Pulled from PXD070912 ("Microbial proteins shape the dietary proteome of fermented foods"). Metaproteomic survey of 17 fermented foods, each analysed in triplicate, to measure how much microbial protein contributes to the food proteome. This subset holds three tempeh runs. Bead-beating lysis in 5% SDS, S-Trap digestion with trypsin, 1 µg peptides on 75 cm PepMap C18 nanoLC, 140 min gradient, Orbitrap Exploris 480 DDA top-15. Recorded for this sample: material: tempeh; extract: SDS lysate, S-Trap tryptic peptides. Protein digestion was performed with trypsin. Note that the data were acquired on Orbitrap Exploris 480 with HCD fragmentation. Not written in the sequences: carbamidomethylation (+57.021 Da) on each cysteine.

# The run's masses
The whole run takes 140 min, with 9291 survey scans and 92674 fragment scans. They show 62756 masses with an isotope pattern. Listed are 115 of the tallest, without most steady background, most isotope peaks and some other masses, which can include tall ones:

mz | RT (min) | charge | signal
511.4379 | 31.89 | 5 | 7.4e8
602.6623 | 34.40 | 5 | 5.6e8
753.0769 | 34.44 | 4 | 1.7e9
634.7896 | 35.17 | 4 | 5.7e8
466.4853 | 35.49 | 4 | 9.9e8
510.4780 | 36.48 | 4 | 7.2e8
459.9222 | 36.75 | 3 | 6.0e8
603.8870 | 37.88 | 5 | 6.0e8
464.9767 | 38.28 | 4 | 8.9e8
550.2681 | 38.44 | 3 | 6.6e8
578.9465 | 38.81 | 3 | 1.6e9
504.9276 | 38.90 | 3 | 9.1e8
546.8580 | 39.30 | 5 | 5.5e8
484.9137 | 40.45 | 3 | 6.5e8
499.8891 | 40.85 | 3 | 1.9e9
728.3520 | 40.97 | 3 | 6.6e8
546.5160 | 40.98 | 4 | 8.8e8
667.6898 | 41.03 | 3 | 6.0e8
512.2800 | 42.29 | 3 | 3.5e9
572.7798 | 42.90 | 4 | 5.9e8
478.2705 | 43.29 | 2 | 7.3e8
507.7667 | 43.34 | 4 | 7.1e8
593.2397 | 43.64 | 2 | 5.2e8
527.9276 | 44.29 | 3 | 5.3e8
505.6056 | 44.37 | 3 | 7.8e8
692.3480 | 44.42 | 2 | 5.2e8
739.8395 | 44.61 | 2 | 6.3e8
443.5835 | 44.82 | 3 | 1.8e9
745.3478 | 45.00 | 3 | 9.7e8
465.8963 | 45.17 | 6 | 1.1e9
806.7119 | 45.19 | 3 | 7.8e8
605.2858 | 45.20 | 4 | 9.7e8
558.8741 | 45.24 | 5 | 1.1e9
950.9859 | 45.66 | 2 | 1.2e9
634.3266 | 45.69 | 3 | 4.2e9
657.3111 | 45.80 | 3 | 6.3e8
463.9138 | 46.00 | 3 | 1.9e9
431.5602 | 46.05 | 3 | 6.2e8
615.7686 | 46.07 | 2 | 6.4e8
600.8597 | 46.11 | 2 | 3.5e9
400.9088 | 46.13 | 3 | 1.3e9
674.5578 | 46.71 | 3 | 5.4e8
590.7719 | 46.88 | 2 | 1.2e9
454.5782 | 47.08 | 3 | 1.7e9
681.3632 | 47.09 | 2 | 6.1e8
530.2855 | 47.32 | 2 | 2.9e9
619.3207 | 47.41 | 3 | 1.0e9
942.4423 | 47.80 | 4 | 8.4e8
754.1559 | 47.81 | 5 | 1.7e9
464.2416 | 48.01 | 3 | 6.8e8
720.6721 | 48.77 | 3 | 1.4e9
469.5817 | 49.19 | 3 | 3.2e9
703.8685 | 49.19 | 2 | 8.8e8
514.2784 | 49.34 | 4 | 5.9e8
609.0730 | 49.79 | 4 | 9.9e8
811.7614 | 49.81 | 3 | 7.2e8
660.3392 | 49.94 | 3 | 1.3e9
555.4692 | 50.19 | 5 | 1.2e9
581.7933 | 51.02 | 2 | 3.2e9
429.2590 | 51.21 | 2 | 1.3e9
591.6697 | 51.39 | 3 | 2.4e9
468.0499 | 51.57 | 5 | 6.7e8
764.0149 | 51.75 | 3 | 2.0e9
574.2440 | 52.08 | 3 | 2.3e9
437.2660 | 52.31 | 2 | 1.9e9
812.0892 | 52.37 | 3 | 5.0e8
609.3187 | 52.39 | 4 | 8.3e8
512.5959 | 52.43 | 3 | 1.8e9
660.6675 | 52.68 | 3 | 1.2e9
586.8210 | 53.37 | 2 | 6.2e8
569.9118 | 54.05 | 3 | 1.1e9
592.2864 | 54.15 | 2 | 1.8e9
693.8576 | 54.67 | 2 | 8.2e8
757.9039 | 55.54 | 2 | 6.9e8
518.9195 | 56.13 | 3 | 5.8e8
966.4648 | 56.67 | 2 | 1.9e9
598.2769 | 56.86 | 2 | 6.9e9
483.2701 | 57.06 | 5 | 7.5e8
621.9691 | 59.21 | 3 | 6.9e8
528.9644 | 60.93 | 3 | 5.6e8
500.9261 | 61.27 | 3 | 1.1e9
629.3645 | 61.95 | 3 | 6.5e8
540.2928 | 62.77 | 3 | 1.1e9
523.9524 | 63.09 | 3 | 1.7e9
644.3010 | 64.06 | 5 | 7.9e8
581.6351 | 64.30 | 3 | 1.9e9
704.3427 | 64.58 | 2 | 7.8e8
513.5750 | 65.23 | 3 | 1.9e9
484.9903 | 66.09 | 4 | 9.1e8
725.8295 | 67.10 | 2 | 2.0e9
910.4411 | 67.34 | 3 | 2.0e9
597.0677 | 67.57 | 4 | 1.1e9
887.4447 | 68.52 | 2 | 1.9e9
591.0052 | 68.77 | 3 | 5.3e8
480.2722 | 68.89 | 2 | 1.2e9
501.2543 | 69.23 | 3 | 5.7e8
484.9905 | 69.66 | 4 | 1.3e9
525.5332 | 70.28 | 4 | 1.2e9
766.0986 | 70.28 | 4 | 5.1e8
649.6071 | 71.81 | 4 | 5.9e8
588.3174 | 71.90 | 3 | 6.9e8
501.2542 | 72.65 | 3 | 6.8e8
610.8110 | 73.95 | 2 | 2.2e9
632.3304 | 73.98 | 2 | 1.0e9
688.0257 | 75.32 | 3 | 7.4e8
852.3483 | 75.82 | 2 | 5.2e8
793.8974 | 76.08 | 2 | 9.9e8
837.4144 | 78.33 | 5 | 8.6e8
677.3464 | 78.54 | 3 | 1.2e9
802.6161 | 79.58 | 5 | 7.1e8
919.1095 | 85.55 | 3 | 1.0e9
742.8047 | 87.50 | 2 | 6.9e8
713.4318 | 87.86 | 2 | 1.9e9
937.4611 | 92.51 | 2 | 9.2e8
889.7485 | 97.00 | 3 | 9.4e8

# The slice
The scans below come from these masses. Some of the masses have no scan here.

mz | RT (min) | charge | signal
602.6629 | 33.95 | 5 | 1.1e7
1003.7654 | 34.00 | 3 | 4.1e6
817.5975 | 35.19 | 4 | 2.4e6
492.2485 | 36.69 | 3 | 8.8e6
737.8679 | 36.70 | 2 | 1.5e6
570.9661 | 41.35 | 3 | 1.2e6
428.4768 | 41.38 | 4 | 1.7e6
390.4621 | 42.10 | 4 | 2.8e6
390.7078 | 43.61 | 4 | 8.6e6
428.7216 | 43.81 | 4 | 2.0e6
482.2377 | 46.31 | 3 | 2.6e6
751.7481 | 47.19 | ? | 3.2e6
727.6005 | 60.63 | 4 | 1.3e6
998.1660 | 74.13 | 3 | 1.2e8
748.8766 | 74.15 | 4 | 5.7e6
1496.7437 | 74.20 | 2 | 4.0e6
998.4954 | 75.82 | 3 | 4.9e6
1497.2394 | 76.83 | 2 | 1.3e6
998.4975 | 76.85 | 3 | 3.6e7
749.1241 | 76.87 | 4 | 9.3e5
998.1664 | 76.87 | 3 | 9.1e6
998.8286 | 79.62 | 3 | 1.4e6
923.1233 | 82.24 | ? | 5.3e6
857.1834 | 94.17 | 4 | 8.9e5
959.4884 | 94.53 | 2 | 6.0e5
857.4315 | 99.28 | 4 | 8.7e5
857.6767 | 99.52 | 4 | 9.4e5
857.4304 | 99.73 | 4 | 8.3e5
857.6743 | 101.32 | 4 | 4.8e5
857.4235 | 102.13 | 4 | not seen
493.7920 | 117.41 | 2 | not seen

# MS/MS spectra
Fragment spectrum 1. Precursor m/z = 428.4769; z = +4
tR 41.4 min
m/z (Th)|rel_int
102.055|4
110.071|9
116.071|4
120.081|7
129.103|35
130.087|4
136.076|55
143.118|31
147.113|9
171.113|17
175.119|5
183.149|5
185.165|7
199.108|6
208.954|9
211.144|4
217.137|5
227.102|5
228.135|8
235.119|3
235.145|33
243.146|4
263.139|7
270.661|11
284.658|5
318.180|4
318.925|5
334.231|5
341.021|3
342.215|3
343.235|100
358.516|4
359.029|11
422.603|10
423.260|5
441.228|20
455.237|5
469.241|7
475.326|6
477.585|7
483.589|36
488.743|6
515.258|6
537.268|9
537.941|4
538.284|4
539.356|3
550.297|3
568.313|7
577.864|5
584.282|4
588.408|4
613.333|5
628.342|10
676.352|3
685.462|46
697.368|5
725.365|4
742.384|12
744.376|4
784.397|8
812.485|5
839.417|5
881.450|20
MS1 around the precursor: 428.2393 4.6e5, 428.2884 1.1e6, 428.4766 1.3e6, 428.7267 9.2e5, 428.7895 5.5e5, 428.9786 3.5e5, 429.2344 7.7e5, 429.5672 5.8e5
First choice: VYPENKVPSLEHNGK
Confidence: firm
Labelled peaks:
102.055 → imm(E)
110.071 → imm(H)
129.103 → y1-H2O+
130.087 → y1-NH3+
136.076 → imm(Y)
147.113 → y1+
235.145 → a2+
263.139 → b2+
318.180 → y3+
342.215 → int(NKV)
441.228 → y8++
455.237 → y4+
469.241 → int(PENK)
483.589 → y13+++
537.941 → y14+++
568.313 → int(PENKV)
584.282 → y5+
676.352 → y12++
697.368 → y6+
784.397 → y7+
881.450 → y8+

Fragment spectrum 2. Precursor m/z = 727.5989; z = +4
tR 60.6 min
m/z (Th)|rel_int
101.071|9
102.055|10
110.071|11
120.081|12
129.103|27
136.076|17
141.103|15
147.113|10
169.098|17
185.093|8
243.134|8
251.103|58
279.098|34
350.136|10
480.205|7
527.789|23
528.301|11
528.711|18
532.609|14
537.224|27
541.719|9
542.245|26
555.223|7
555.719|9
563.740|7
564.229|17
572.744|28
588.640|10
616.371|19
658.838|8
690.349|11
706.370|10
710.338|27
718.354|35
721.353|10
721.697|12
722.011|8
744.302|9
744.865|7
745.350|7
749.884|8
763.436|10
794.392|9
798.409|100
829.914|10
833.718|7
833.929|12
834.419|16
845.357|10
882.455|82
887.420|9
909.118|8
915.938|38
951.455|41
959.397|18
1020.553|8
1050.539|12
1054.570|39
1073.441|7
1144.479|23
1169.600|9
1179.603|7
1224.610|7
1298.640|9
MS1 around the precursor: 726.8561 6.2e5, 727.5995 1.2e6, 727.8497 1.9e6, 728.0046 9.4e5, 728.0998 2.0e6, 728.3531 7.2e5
First choice: GGGGYHGSATNNAPAPSIEDPGHFPTLSAK
Confidence: firm
Labelled peaks:
102.055 → imm(E)
110.071 → imm(H)
120.081 → imm(F)
129.103 → y1-H2O+
136.076 → imm(Y)
141.103 → int(AP-CO)
147.113 → y1+
169.098 → int(AP)
185.093 → int(PS)
243.134 → int(IE)
480.205 → b11++
527.789 → y10++
528.711 → b12-NH3++
532.609 → y15+++
537.224 → b12++
542.245 → int(PSIED)
563.740 → b13-H2O++
564.229 → b13-NH3++
572.744 → b13++
588.640 → y17+++
616.371 → y6+
706.370 → y13++
744.302 → b9+
749.884 → y14++
763.436 → y7+
798.409 → y15++
833.929 → y16++
845.357 → b10+
882.455 → y17++
959.397 → b11+
1054.570 → y10+
1073.441 → b12+
1144.479 → b13+
1169.600 → y11+
1298.640 → y12+

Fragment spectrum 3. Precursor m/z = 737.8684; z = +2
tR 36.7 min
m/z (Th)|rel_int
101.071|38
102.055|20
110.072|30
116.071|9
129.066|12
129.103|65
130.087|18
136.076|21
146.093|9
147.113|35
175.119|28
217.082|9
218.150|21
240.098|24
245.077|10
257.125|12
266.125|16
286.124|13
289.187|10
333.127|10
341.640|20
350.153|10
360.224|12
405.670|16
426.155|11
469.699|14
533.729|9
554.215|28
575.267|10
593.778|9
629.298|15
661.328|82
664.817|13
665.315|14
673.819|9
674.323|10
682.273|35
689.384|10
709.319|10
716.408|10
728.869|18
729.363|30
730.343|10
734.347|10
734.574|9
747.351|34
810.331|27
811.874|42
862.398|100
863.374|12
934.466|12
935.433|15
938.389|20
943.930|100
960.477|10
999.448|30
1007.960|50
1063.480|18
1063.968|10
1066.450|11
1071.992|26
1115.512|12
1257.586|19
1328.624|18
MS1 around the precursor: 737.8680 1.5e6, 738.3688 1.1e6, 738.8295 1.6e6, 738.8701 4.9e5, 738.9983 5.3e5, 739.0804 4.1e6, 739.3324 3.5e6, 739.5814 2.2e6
First choice: [-17.0265]-QQFKEDRAEAAAK
Confidence: firm
Labelled peaks:
101.071 → imm(Q)
102.055 → imm(E)
129.103 → y1-H2O+
130.087 → y1-NH3+
147.113 → y1+
218.150 → y2+
240.098 → b2+
289.187 → y3+
360.224 → y4+
593.778 → b10++
629.298 → b11++
664.817 → b12++
665.315 → b12++ isotope
716.408 → y7+
728.869 → prec-H2O++
960.477 → y9+
1115.512 → b9+
1257.586 → b11+
1328.624 → b12+
Likely co-fragmented peptide: HQCQQQQQYTEGDKRVCLQSCDR (4+), giving y1+ 175.119, b2+ 266.125, b3+ 426.155, b4+ 554.215, b5+ 682.273, b6+ 810.331, b7+ 938.389, b8+ 1066.450

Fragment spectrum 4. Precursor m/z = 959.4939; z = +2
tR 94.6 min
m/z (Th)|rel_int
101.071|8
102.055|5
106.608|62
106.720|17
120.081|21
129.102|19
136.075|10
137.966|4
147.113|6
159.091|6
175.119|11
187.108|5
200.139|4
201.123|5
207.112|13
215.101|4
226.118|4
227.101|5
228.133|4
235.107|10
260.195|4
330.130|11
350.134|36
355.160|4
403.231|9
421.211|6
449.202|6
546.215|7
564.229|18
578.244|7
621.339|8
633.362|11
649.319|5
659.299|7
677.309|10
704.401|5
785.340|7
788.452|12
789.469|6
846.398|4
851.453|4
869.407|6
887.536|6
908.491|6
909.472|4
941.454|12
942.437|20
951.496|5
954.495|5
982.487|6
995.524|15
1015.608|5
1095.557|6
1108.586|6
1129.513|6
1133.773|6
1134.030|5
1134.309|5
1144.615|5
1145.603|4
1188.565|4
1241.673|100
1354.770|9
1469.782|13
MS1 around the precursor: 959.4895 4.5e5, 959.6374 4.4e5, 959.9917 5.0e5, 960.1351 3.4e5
First choice: SFDVDLPEQVSQAELIK
Confidence: firm
Labelled peaks:
101.071 → imm(Q)
102.055 → imm(E)
120.081 → imm(F)
129.102 → y1-H2O+
147.113 → y1+
187.108 → int(VS)
200.139 → int(QV-CO)
207.112 → a2+
215.101 → int(DV)
227.101 → int(PE)
228.133 → int(QV)
235.107 → b2+
260.195 → y2+
330.130 → int(DVD)
350.134 → b3+
355.160 → int(PEQ)
421.211 → a4+
449.202 → b4+
546.215 → b5-H2O+
564.229 → b5+
621.339 → y11++
649.319 → a6+
659.299 → b6-H2O+
677.309 → b6+
788.452 → y7+
1144.615 → y10+
1241.673 → y11+
1354.770 → y12+
1469.782 → y13+

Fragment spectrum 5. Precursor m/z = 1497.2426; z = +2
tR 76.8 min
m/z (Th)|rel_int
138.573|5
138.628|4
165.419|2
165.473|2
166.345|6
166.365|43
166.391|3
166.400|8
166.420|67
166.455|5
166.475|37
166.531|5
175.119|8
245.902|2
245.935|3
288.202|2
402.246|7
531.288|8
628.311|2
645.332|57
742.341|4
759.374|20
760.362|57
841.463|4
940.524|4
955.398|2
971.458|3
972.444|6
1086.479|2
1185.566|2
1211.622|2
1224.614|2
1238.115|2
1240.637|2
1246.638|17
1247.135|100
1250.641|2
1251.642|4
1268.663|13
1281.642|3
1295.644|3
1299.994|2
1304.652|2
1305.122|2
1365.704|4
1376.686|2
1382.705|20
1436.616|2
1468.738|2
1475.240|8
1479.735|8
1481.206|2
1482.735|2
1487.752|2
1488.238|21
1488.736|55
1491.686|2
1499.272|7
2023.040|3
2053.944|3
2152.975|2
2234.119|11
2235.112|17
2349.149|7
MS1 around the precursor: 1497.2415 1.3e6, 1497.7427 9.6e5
First choice: LQSGDALRVPSGTTYYVVNPDN[+0.9840]NENLR
Confidence: firm
Labelled peaks:
175.119 → y1+
288.202 → y2+
402.246 → y3+
531.288 → y4+
628.311 → y5-NH3+
645.332 → y5+
742.341 → y6-H2O+
760.362 → y6+
841.463 → b8+
940.524 → b9+
955.398 → y8-NH3+
972.444 → y8+
1086.479 → y9+
1185.566 → y10+
1211.622 → y21++
1238.115 → y22-H2O++
1247.135 → y22++
1295.644 → y23-H2O++
1304.652 → y23++
1365.704 → b14-H2O+
1376.686 → y25++
1488.238 → prec-H2O++
1488.736 → prec-NH3++
2053.944 → y18+
2152.975 → y19+
2234.119 → b21+
2235.112 → b21+ isotope
2349.149 → b22+

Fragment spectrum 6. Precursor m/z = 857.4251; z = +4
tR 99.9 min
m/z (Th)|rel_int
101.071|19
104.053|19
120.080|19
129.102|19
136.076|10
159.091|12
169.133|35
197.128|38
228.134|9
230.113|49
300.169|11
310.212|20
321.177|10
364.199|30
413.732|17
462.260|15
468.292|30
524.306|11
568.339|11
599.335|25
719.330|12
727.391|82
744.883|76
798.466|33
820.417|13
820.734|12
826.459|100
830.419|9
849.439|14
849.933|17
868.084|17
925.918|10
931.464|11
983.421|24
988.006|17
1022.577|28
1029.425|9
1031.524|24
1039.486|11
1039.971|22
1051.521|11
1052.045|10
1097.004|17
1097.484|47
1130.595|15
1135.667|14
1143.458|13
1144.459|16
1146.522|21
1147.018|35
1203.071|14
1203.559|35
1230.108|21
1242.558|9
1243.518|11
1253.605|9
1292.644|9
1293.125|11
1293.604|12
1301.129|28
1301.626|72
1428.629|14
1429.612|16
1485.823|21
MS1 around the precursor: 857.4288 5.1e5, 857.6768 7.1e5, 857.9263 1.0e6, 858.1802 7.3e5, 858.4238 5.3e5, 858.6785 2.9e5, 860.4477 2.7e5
First choice: RTPLMQVPVLVDLNGNHLWVN[+0.9840]CEQQYSSK
Confidence: fair
Not ruled out: RTPLMQVPVLVDLN[+0.9840]GNHLWVNCEQQYSSK - speculative; RTPLMQVPVLVDLNGN[+0.9840]HLWVNCEQQYSSK - speculative
The doubt is over which residue is modified.
Labelled peaks (best match):
101.071 → imm(Q)
104.053 → imm(M)
129.102 → y1-H2O+
136.076 → imm(Y)
159.091 → imm(W)
300.169 → b5++
310.212 → int(PVL)
321.177 → y3+
364.199 → b6++
413.732 → b7++
462.260 → b8++
468.292 → b4+
524.306 → int(PVLVD)
568.339 → b10++
599.335 → b5+
727.391 → b6+
798.466 → a7+
826.459 → b7+
925.918 → y15++
1022.577 → b9+
1029.425 → y8+
1039.486 → y17++
1097.004 → y18++
1135.667 → b10+
1144.459 → y9+
1146.522 → y19++
1147.018 → y19++ isotope
1203.071 → y20++
1243.518 → y10+
1301.129 → y22++
1301.626 → y22++ isotope
1429.612 → y11+

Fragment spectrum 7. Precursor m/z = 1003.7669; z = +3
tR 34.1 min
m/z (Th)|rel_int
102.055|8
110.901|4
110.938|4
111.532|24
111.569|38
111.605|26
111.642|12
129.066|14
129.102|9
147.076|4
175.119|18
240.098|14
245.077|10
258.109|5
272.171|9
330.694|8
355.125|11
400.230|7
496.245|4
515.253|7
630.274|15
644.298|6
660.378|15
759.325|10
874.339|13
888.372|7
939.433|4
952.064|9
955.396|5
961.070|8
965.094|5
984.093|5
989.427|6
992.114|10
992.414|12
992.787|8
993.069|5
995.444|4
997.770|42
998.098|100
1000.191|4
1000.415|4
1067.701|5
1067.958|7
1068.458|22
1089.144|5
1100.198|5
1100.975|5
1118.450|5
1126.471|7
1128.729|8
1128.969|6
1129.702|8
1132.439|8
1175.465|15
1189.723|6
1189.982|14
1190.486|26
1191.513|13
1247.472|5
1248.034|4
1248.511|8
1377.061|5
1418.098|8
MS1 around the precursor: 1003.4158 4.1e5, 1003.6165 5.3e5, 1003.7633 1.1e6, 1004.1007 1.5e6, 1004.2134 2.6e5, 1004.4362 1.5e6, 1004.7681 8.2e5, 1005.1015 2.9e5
First choice: KQEEDEDEEQQRESEESEDSELRR
Confidence: good
Labelled peaks:
102.055 → imm(E)
175.119 → y1+
240.098 → int(QE-H2O)
245.077 → int(ED)
258.109 → int(QE)
330.694 → y5++
496.245 → y8++
515.253 → b4+
630.274 → b5+
660.378 → y5+
759.325 → b6+
874.339 → b7+
939.433 → y15++
961.070 → y23+++
995.444 → y16-NH3++
997.770 → prec-H2O+++
998.098 → prec-NH3+++
1068.458 → y17++
1132.439 → b9+
1175.465 → b19++
1248.034 → y20++
1377.061 → y22++
1418.098 → b23++

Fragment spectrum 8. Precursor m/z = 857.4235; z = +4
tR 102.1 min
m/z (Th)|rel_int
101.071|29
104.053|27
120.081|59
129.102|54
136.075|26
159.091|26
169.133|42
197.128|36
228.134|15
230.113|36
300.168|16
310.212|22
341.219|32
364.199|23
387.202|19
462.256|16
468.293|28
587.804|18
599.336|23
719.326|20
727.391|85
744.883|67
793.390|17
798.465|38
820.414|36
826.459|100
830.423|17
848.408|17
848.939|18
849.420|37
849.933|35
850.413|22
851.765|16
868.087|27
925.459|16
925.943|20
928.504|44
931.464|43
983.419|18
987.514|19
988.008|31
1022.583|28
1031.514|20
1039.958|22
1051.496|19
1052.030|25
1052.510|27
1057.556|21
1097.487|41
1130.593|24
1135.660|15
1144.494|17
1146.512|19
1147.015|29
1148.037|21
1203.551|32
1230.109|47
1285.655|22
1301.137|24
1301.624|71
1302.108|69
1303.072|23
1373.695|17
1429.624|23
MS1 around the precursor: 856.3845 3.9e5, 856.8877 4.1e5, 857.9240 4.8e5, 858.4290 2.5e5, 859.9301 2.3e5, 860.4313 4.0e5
First choice: RTPLMQVPVLVDLN[+0.9840]GNHLWVNCEQQYSSK
Confidence: tentative
Not ruled out: RTPLMQVPVLVDLNGNHLWVN[+0.9840]CEQQYSSK - speculative; RTPLMQVPVLVDLNGNHLWVNCEQ[+0.9840]QYSSK - speculative; RTPLMQVPVLVDLNGN[+0.9840]HLWVNCEQQYSSK - speculative
The doubt is over which residue is modified.
Labelled peaks (best match):
101.071 → imm(Q)
104.053 → imm(M)
129.102 → y1-H2O+
136.075 → imm(Y)
159.091 → imm(W)
300.168 → b5++
310.212 → int(PVL)
364.199 → b6++
462.256 → b8++
468.293 → b4+
599.336 → b5+
727.391 → b6+
798.465 → a7+
826.459 → b7+
1022.583 → b9+
1135.660 → b10+
1146.512 → y19++
1147.015 → y19++ isotope
1301.137 → y22++

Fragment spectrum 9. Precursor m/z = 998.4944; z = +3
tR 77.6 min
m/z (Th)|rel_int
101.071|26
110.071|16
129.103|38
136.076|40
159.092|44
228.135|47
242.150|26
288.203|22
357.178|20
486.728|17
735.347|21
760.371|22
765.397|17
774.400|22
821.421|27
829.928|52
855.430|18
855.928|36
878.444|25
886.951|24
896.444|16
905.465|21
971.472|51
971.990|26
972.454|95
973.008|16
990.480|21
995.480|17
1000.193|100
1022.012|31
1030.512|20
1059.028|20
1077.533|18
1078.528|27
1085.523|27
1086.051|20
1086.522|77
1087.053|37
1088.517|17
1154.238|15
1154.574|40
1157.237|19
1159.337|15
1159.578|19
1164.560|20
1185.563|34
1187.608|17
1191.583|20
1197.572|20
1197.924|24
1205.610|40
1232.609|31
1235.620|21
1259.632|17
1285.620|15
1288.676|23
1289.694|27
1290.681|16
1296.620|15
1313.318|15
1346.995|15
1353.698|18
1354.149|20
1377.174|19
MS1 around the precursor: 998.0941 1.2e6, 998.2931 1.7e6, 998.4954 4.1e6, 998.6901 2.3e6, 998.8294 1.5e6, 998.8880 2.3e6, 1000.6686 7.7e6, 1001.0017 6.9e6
First choice: unidentified

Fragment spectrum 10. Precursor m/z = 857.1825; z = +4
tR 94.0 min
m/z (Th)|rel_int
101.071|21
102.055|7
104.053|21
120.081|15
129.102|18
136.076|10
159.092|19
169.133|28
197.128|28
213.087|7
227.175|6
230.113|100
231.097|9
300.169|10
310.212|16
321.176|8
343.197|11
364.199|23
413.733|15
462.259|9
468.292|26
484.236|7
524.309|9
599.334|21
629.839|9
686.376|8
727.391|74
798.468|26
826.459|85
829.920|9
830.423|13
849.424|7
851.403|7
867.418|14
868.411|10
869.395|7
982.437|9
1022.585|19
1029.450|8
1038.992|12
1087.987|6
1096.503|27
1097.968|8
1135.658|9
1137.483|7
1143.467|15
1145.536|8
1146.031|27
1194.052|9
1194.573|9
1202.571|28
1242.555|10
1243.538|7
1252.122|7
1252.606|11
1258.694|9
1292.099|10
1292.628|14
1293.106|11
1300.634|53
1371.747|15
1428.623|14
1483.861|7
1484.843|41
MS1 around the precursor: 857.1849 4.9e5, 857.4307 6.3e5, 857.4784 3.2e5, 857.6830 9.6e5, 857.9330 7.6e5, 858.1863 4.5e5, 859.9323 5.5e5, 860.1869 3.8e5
First choice: RTPLMQVPVLVDLNGNHLWVNCEQQYSSK
Confidence: firm
Labelled peaks:
101.071 → imm(Q)
102.055 → imm(E)
104.053 → imm(M)
129.102 → y1-H2O+
136.076 → imm(Y)
159.092 → imm(W)
169.133 → int(VP-CO)
197.128 → int(VP)
300.169 → b5++
310.212 → int(PVL)
321.176 → y3+
364.199 → b6++
413.733 → b7++
462.259 → b8++
468.292 → b4+
484.236 → y4+
524.309 → int(PVLVD)
599.334 → b5+
727.391 → b6+
798.468 → a7+
826.459 → b7+
851.403 → y7-H2O+
867.418 → y22+++
869.395 → y7+
982.437 → y16++
1022.585 → b9+
1038.992 → y17++
1087.987 → y18-NH3++
1096.503 → y18++
1135.658 → b10+
1143.467 → y9+
1146.031 → y19++
1194.052 → y20-NH3++
1202.571 → y20++
1242.555 → y10+
1252.122 → y21++
1292.099 → y22-NH3++
1300.634 → y22++
1428.623 → y11+

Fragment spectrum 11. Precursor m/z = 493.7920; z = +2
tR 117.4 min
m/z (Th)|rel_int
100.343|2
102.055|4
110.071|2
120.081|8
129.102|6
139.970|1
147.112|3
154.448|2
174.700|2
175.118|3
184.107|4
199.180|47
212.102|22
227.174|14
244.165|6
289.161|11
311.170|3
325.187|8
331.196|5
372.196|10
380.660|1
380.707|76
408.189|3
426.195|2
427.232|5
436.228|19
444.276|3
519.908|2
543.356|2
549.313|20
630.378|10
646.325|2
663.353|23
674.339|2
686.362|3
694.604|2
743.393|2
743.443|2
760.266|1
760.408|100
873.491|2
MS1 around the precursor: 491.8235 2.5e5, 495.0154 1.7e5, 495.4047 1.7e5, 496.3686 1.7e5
First choice: IIPNLFGGR
Confidence: good
Not ruled out: LIPNIFGGR - speculative
The I/L forms fit the peaks equally well.
Labelled peaks (best match):
120.081 → imm(F)
175.118 → y1+
184.107 → int(PN-CO)
199.180 → a2+
212.102 → int(PN)
227.174 → b2+
289.161 → y3+
325.187 → int(IPN)
372.196 → y7-NH3++
380.707 → y7++
436.228 → y4+
549.313 → y5+
646.325 → y6-NH3+
663.353 → y6+
760.408 → y7+
873.491 → y8+

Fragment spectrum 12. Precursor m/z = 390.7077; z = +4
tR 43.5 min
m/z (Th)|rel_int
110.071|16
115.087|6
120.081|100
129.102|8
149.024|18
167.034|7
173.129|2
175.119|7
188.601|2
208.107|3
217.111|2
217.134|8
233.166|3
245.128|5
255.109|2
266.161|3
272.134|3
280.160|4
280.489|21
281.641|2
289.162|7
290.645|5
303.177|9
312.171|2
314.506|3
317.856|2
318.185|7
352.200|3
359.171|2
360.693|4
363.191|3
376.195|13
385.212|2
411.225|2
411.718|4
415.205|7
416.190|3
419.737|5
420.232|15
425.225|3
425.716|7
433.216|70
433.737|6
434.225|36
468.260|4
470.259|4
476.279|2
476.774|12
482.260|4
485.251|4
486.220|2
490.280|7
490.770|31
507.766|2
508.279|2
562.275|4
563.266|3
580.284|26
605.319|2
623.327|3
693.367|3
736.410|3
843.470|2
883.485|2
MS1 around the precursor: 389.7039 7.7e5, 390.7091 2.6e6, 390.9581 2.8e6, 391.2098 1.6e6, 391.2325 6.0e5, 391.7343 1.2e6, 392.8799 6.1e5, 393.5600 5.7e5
First choice: HKNKN[+0.9840]PFLFGSNR
Confidence: tentative
Not ruled out: HKN[+0.9840]KNPFLFGSNR - tentative
The doubt is over which residue is modified.
Labelled peaks (best match):
110.071 → imm(H)
120.081 → imm(F)
175.119 → y1+
188.601 → y3++
208.107 → y4-H2O++
217.111 → y4++
217.134 → int(PF-CO)
245.128 → int(PF)
266.161 → b2+
272.134 → y2-NH3+
281.641 → y5-H2O++
289.162 → y2+
290.645 → y5++
359.171 → y3-NH3+
360.693 → b6++
376.195 → y3+
411.718 → y7-H2O++
415.205 → y4-H2O+
416.190 → y4-NH3+
425.225 → b7-H2O++
425.716 → b7-NH3++
433.216 → y4+
434.225 → b7++
482.260 → b8-NH3++
490.770 → b8++
562.275 → y5-H2O+
580.284 → y5+
605.319 → b5-H2O+
623.327 → b5+
693.367 → y6+

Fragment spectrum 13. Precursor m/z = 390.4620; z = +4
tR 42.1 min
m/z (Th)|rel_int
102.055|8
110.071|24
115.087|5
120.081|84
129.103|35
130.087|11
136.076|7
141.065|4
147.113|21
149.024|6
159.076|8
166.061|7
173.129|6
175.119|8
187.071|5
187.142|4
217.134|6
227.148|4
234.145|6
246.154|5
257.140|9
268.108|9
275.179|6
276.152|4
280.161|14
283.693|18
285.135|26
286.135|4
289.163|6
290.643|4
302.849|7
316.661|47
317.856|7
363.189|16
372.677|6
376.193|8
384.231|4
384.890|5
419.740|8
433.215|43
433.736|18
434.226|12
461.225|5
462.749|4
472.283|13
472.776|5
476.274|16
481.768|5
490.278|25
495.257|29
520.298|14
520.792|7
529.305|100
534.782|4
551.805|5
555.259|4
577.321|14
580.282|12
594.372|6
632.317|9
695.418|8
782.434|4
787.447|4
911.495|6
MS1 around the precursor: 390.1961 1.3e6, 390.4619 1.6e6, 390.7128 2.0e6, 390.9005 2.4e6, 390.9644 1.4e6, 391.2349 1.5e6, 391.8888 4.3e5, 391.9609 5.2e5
First choice: HKNKNPFLFGSNR
Confidence: firm
Labelled peaks:
110.071 → imm(H)
120.081 → imm(F)
175.119 → y1+
289.163 → y2+
290.643 → y5++
376.193 → y3+
433.215 → y4+
433.736 → b7++
481.768 → b8-NH3++
490.278 → b8++
580.282 → y5+

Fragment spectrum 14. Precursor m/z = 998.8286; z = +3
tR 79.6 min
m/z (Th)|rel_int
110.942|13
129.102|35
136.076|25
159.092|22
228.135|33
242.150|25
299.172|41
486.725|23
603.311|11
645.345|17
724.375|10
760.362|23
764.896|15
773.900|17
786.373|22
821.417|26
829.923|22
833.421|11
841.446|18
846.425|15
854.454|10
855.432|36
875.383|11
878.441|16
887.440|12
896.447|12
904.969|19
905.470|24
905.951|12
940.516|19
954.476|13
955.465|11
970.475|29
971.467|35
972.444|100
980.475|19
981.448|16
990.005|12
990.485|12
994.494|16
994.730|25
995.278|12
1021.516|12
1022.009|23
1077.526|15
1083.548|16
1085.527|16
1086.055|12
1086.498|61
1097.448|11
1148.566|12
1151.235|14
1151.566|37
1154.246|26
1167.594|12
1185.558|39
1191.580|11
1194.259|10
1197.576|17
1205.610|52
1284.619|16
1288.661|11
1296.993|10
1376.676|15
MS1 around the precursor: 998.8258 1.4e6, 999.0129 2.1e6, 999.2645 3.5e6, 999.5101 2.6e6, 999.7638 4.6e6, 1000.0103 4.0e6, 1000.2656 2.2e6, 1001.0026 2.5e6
First choice: LQSGDALRVPSGTTYYVVNPDNNEN[+0.9840]LR as its M+1 isotope
Confidence: good
Labelled peaks:
136.076 → imm(Y)
242.150 → b2+
486.725 → y8++
760.362 → y6+
764.896 → b15-H2O++
773.900 → b15++
841.446 → b8+
846.425 → b16-H2O++
855.432 → b16++
875.383 → y7+
896.447 → b17-NH3++
904.969 → b17++
905.470 → b17++ isotope
940.516 → b9+
972.444 → y8+
1086.498 → y9+
1185.558 → y10+
1284.619 → y11+
1376.676 → y25++

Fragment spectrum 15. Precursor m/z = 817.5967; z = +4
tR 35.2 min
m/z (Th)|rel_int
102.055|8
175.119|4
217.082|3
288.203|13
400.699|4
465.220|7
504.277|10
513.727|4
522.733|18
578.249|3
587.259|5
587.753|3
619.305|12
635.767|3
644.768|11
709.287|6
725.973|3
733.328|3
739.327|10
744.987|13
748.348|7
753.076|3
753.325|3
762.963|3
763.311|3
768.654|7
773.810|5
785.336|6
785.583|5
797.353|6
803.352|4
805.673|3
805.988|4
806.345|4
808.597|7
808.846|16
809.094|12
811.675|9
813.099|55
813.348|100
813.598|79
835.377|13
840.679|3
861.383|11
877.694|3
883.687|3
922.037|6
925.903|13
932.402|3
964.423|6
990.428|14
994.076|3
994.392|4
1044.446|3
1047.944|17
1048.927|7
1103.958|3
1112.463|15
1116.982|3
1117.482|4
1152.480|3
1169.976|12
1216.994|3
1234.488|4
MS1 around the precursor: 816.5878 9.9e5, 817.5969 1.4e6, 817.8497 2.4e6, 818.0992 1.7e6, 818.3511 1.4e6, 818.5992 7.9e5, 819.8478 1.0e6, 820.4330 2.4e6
First choice: EERKQEEDEDEEQQRESEESEDSELR
Confidence: firm
Labelled peaks:
102.055 → a1+
175.119 → y1+
217.082 → int(ES)
288.203 → y2+
400.699 → b6++
465.220 → b7++
504.277 → y4+
513.727 → b8-H2O++
522.733 → b8++
578.249 → b9-H2O++
587.259 → b9++
619.305 → y5+
635.767 → b10-H2O++
644.768 → b10++
709.287 → b11++
733.328 → y12++
748.348 → y6+
753.076 → y24++++
753.325 → y24++++ isotope
768.654 → b18+++
773.810 → b12++
785.336 → y25++++
785.583 → y25++++ isotope
797.353 → y13++
811.675 → b19+++
813.099 → prec-H2O++++
813.348 → prec-NH3++++
813.598 → prec-NH3++++ isotope
835.377 → y7+
840.679 → b20+++
861.383 → y14++
883.687 → b21+++
922.037 → b22+++
925.903 → y15++
964.423 → y8+
990.428 → y16++
1047.944 → y17++
1103.958 → y18-NH3++
1112.463 → y18++
1152.480 → b18++
1169.976 → y19++
1216.994 → b19++
1234.488 → y20++

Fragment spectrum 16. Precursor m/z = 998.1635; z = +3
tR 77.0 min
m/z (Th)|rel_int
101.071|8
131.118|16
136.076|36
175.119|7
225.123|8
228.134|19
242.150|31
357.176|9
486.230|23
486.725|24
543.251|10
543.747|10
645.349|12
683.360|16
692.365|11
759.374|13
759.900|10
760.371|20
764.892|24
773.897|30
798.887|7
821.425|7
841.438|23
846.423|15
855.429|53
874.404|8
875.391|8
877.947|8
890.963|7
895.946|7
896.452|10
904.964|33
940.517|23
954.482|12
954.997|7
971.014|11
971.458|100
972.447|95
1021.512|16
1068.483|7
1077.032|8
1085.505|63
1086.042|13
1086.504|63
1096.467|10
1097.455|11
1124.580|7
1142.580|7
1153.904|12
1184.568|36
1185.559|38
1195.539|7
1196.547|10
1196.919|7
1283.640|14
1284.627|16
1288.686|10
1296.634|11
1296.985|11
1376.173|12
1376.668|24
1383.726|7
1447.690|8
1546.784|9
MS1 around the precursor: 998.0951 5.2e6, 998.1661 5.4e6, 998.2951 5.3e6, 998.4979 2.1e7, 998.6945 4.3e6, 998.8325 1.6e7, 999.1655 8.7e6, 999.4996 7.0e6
Compared with scan 5, the neutral mass is about 1.00 Da lighter. Recurring here: scan 5's b9+ and y1+. Shifted by that mass, divided by the ion's charge: scan 5's y6+ to 759.374, y8+ to 971.458, y10+ to 1184.568, y25++ to 1376.173.
First choice: LQSGDALRVPSGTTYYVVNPDNNENLR
Confidence: good
Labelled peaks:
101.071 → imm(Q)
136.076 → imm(Y)
175.119 → y1+
225.123 → b2-NH3+
228.134 → int(NL)
242.150 → b2+
357.176 → int(ENL)
486.230 → y8++
543.251 → y9++
683.360 → b14-H2O++
692.365 → b14++
759.374 → y6+
764.892 → b15-H2O++
773.897 → b15++
846.423 → b16-H2O++
855.429 → b16++
874.404 → y7+
895.946 → b17-H2O++
896.452 → b17-NH3++
904.964 → b17++
940.517 → b9+
971.458 → y8+
1068.483 → y9-NH3+
1085.505 → y9+
1086.504 → y9+ isotope
1184.568 → y10+
1283.640 → y11+
1376.173 → y25++
1376.668 → y25++ isotope
1383.726 → b14+
1546.784 → b15+

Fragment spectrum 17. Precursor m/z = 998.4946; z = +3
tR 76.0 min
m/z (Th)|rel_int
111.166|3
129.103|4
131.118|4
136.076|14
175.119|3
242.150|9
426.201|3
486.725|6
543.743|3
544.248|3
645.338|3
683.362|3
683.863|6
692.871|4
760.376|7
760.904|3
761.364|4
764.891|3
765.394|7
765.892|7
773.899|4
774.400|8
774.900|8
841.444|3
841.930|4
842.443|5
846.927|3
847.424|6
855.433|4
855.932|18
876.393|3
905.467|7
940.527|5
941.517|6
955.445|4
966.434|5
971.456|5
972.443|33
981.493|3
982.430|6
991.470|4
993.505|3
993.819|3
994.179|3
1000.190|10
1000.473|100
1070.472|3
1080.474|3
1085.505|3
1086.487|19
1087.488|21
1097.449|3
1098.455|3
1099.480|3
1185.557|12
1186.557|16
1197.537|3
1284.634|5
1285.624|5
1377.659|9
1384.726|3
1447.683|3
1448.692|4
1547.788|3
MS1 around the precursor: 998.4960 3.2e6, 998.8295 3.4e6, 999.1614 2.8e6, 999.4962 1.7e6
The same neutral mass as scan 5, at another charge. Recurring here: that scan's b8+, b9+, y1+, y5+, y8+, y9+ and y10+.
First choice: LQSGDALRVPSGTTYYVVNPDN[+0.9840]NENLR
Confidence: fair
Not ruled out: LQSGDALRVPSGTTYYVVNPDNN[+0.9840]ENLR - speculative; LQSGDALRVPSGTTYYVVNPDNNEN[+0.9840]LR - speculative
The doubt is over which residue is modified.
Labelled peaks (best match):
136.076 → imm(Y)
175.119 → y1+
242.150 → b2+
426.201 → int(YYV)
486.725 → y8++
543.743 → y9++
544.248 → y9++ isotope
645.338 → y5+
683.362 → b14-H2O++
683.863 → b14-NH3++
764.891 → b15-H2O++
765.394 → b15-NH3++
765.892 → b15-NH3++ isotope
773.899 → b15++
841.444 → b8+
846.927 → b16-NH3++
855.433 → b16++
940.527 → b9+
972.443 → y8+
1086.487 → y9+
1087.488 → y9+ isotope
1185.557 → y10+
1186.557 → y10+ isotope
1284.634 → y11+
1447.683 → y12+
1448.692 → y12+ isotope

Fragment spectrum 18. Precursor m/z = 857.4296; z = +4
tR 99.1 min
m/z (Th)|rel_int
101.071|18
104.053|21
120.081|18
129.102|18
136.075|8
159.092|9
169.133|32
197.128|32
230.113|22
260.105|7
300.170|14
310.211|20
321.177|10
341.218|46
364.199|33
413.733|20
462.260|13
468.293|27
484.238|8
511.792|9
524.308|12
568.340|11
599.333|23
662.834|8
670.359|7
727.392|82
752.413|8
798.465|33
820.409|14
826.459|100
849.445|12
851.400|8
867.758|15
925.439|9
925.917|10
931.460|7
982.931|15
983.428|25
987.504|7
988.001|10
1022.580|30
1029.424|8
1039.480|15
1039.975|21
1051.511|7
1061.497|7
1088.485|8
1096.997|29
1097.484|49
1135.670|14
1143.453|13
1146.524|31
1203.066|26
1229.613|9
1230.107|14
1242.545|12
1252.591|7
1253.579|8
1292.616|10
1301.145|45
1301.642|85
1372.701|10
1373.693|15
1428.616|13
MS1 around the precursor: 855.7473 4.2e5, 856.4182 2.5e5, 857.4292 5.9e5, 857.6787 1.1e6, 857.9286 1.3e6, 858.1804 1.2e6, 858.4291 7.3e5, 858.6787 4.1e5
First choice: RTPLMQVPVLVDLN[+0.9840]GNHLWVNCEQQYSSK
Confidence: tentative
Not ruled out: RTPLMQVPVLVDLNGN[+0.9840]HLWVNCEQQYSSK - tentative
The doubt is over which residue is modified.
Labelled peaks (best match):
101.071 → imm(Q)
104.053 → imm(M)
129.102 → y1-H2O+
136.075 → imm(Y)
159.092 → imm(W)
169.133 → int(VP-CO)
197.128 → int(VP)
260.105 → int(MQ)
300.170 → b5++
310.211 → int(PVL)
321.177 → y3+
364.199 → b6++
413.733 → b7++
462.260 → b8++
468.293 → b4+
484.238 → y4+
511.792 → b9++
524.308 → int(PVLVD)
568.340 → b10++
599.333 → b5+
727.392 → b6+
798.465 → a7+
826.459 → b7+
851.400 → y7-H2O+
867.758 → y22+++
982.931 → y16++
983.428 → y16++ isotope
1022.580 → b9+
1029.424 → y8+
1039.480 → y17++
1039.975 → y17++ isotope
1088.485 → y18-NH3++
1096.997 → y18++
1135.670 → b10+
1143.453 → y9+
1146.524 → y19++
1203.066 → y20++
1242.545 → y10+
1252.591 → y21++
1292.616 → y22-NH3++
1301.145 → y22++
1301.642 → y22++ isotope
1428.616 → y11+

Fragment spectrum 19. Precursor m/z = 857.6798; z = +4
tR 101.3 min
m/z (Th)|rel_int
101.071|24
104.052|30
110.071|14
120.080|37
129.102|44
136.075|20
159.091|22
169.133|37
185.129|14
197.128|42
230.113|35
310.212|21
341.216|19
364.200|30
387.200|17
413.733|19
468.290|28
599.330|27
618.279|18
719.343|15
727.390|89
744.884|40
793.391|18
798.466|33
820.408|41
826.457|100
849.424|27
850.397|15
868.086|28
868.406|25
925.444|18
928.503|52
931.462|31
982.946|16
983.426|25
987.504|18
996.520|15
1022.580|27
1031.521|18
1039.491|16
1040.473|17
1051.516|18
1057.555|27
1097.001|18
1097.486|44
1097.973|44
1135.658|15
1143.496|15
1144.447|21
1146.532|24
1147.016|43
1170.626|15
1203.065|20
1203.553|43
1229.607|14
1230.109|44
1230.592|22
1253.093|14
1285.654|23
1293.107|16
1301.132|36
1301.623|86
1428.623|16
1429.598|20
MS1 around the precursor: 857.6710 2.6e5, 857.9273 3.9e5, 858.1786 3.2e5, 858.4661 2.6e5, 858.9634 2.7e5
First choice: RTPLMQVPVLVDLN[+0.9840]GNHLWVN[+0.9840]CEQQYSSK
Confidence: speculative
Not ruled out: RTPLMQVPVLVDLN[+0.9840]GNHLWVNCEQ[+0.9840]QYSSK - speculative; RTPLMQVPVLVDLN[+0.9840]GNHLWVNCEQQ[+0.9840]YSSK - speculative; RTPLMQVPVLVDLN[+0.9840]GN[+0.9840]HLWVNCEQQYSSK - speculative
The doubt is over which residue is modified.
Labelled peaks (best match):
101.071 → imm(Q)
104.052 → imm(M)
110.071 → imm(H)
129.102 → y1-H2O+
136.075 → imm(Y)
159.091 → imm(W)
169.133 → int(VP-CO)
197.128 → int(VP)
310.212 → int(PVL)
364.200 → b6++
413.733 → b7++
468.290 → b4+
599.330 → b5+
727.390 → b6+
793.391 → y27++++
798.466 → a7+
826.457 → b7+
868.086 → y22+++
983.426 → y16++
1022.580 → b9+
1097.486 → y18++
1135.658 → b10+
1144.447 → y9+
1147.016 → y19++
1203.553 → y20++
1253.093 → y21++
1293.107 → y22-NH3++
1301.623 → y22++
1429.598 → y11+

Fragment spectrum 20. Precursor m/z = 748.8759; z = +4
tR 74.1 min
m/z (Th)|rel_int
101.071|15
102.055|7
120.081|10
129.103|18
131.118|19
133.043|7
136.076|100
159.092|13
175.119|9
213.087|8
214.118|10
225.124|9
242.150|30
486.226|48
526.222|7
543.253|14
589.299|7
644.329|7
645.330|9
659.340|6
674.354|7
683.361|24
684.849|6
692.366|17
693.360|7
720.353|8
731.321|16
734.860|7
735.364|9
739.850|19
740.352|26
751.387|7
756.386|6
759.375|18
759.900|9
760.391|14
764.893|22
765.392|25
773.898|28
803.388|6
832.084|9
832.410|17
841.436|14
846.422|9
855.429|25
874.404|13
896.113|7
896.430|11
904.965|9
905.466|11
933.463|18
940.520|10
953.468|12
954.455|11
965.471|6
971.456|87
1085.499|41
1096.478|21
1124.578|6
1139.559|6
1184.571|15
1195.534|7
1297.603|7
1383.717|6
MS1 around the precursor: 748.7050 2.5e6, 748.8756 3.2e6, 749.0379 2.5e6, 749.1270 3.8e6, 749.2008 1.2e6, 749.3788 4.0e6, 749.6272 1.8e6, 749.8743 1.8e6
The same neutral mass as scan 16, at another charge, but 3 min earlier. Recurring here: scan 16's y1+, y6+, y7+, y8+, y8++, y9+, y9++ and y10+.
First choice: LQSGDALRVPSGTTYYVVNPDNNENLR
Confidence: firm
Labelled peaks:
101.071 → imm(Q)
102.055 → imm(E)
136.076 → imm(Y)
175.119 → y1+
213.087 → int(PD)
214.118 → int(VN)
225.124 → b2-NH3+
242.150 → b2+
486.226 → y8++
543.253 → y9++
645.330 → y5+
683.361 → b14-H2O++
692.366 → b14++
759.375 → y6+
764.893 → b15-H2O++
765.392 → b15-H2O++ isotope
773.898 → b15++
846.422 → b16-H2O++
855.429 → b16++
874.404 → y7+
904.965 → b17++
905.466 → b17++ isotope
940.520 → b9+
971.456 → y8+
1085.499 → y9+
1184.571 → y10+
1383.717 → b14+

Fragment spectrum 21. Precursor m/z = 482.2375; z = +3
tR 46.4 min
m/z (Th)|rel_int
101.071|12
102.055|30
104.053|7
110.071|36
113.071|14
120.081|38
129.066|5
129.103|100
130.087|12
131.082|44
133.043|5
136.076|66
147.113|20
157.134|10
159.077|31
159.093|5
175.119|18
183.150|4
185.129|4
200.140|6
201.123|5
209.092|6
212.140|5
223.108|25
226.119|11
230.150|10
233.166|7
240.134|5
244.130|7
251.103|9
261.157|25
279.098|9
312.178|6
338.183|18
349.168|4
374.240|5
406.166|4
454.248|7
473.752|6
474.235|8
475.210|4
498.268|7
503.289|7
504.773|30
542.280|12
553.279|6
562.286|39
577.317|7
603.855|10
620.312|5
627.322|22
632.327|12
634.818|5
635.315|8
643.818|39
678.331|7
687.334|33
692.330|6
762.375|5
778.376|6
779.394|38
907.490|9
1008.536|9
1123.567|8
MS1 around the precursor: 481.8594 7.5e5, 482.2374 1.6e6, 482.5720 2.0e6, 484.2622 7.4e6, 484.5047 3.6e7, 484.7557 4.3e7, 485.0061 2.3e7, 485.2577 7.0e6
First choice: ASYDTKFEEINK
Confidence: firm
Labelled peaks:
102.055 → imm(E)
120.081 → imm(F)
129.103 → y1-H2O+
130.087 → y1-NH3+
131.082 → y2++
136.076 → imm(Y)
147.113 → y1+
159.077 → b2+
212.140 → int(TK-H2O)
223.108 → int(SY-CO)
230.150 → int(TK)
244.130 → y2-NH3+
251.103 → int(SY)
261.157 → y2+
279.098 → int(YD)
374.240 → y3+
454.248 → y7++
504.773 → y8++
553.279 → y9-H2O++
562.286 → y9++
632.327 → y5+
634.818 → y10-H2O++
643.818 → y10++
678.331 → y11-H2O++
687.334 → y11++
762.375 → y6-NH3+
779.394 → y6+
907.490 → y7+
1008.536 → y8+
1123.567 → y9+

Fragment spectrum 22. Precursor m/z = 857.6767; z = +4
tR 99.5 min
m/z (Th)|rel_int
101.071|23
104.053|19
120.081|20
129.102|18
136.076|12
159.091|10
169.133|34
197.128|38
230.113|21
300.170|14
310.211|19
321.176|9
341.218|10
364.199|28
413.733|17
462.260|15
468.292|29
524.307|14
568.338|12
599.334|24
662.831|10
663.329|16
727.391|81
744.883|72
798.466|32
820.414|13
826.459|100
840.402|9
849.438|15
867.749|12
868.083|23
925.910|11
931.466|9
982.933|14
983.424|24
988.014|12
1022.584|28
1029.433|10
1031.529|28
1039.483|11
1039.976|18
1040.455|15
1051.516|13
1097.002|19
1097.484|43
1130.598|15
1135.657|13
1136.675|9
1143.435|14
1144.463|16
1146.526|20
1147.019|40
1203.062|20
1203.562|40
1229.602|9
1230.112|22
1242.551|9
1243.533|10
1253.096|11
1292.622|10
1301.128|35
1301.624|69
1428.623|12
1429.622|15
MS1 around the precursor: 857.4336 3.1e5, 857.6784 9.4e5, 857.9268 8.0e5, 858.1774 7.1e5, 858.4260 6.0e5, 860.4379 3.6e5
Against scan 10, the neutral mass is about 1.98 Da heavier. The peaks in common include scan 10's b6+, b6++, b7+, b7++, b8++, b9+, b10+ and y3+. Shifted by that mass, divided by the ion's charge: scan 10's y16++ to 983.424, y17++ to 1039.976, y18++ to 1097.484, y19++ to 1147.019, y20++ to 1203.562.
First choice: RTPLMQVPVLVDLN[+0.9840]GNHLWVN[+0.9840]CEQQYSSK
Confidence: good
Labelled peaks:
101.071 → imm(Q)
104.053 → imm(M)
129.102 → y1-H2O+
136.076 → imm(Y)
159.091 → imm(W)
169.133 → int(VP-CO)
197.128 → int(VP)
300.170 → b5++
310.211 → int(PVL)
321.176 → y3+
364.199 → b6++
413.733 → b7++
462.260 → b8++
468.292 → b4+
524.307 → int(PVLVD)
568.338 → b10++
599.334 → b5+
727.391 → b6+
798.466 → a7+
826.459 → b7+
868.083 → y22+++
925.910 → y15++
983.424 → y16++
1022.584 → b9+
1029.433 → y8+
1039.976 → y17++
1097.484 → y18++
1135.657 → b10+
1144.463 → y9+
1147.019 → y19++
1203.562 → y20++
1243.533 → y10+
1253.096 → y21++
1292.622 → y22-H2O++
1301.624 → y22++
1429.622 → y11+

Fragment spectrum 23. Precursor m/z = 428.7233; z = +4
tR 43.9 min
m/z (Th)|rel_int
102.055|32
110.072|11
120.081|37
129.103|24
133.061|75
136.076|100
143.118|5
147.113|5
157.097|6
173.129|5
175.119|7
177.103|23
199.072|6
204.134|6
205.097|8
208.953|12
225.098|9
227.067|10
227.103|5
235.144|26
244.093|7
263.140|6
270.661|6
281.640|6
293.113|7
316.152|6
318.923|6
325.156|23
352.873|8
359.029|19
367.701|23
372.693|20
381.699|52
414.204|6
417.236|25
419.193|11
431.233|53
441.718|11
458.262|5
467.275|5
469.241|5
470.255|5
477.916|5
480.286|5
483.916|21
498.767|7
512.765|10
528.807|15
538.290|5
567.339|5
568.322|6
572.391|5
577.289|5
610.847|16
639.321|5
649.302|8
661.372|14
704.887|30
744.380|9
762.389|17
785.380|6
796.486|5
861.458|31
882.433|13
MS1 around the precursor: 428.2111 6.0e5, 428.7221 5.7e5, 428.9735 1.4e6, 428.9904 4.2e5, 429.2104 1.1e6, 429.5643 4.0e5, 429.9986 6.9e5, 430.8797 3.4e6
First choice: VYPENKVPSLEHN[+0.9840]GK
Confidence: speculative
Labelled peaks:
102.055 → imm(E)
110.072 → imm(H)
129.103 → y1-H2O+
136.076 → imm(Y)
147.113 → y1+
204.134 → y2+
235.144 → a2+
263.140 → b2+
441.718 → y8++
469.241 → int(PENK)
483.916 → y13+++
785.380 → y7+
882.433 → y8+

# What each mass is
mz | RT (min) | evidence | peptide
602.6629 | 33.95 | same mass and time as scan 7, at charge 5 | KQEEDEDEEQQRESEESEDSELRR
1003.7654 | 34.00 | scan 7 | KQEEDEDEEQQRESEESEDSELRR
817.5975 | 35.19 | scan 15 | EERKQEEDEDEEQQRESEESEDSELR
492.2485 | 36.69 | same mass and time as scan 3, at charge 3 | [-17.0265]-QQFKEDRAEAAAK
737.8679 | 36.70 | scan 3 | [-17.0265]-QQFKEDRAEAAAK
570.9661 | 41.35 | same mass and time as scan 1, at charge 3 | VYPENKVPSLEHNGK
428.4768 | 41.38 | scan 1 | VYPENKVPSLEHNGK
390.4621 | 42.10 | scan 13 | HKNKNPFLFGSNR
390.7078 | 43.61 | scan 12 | HKNKN[+0.9840]PFLFGSNR (site uncertain)
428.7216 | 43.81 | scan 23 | VYPENKVPSLEHN[+0.9840]GK (only a guess)
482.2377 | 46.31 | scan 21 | ASYDTKFEEINK
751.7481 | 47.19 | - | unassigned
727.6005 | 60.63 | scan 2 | GGGGYHGSATNNAPAPSIEDPGHFPTLSAK
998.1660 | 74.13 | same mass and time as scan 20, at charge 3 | LQSGDALRVPSGTTYYVVNPDNNENLR
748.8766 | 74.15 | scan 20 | LQSGDALRVPSGTTYYVVNPDNNENLR
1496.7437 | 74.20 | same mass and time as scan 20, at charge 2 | LQSGDALRVPSGTTYYVVNPDNNENLR
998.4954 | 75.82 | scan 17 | LQSGDALRVPSGTTYYVVNPDN[+0.9840]NENLR (site uncertain)
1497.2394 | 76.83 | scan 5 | LQSGDALRVPSGTTYYVVNPDN[+0.9840]NENLR
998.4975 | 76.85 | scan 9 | unassigned
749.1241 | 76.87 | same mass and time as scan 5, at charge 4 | LQSGDALRVPSGTTYYVVNPDN[+0.9840]NENLR
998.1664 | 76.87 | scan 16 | LQSGDALRVPSGTTYYVVNPDNNENLR
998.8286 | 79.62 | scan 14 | LQSGDALRVPSGTTYYVVNPDNNEN[+0.9840]LR as its M+1 isotope
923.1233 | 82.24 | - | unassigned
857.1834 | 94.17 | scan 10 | RTPLMQVPVLVDLNGNHLWVNCEQQYSSK
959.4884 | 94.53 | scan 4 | SFDVDLPEQVSQAELIK
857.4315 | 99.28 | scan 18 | RTPLMQVPVLVDLN[+0.9840]GNHLWVNCEQQYSSK (site uncertain)
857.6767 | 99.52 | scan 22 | RTPLMQVPVLVDLN[+0.9840]GNHLWVN[+0.9840]CEQQYSSK
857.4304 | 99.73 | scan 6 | RTPLMQVPVLVDLNGNHLWVN[+0.9840]CEQQYSSK (site uncertain)
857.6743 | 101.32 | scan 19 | RTPLMQVPVLVDLN[+0.9840]GNHLWVN[+0.9840]CEQQYSSK (only a guess)
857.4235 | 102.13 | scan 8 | RTPLMQVPVLVDLN[+0.9840]GNHLWVNCEQQYSSK (only a guess)
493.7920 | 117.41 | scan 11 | IIPNLFGGR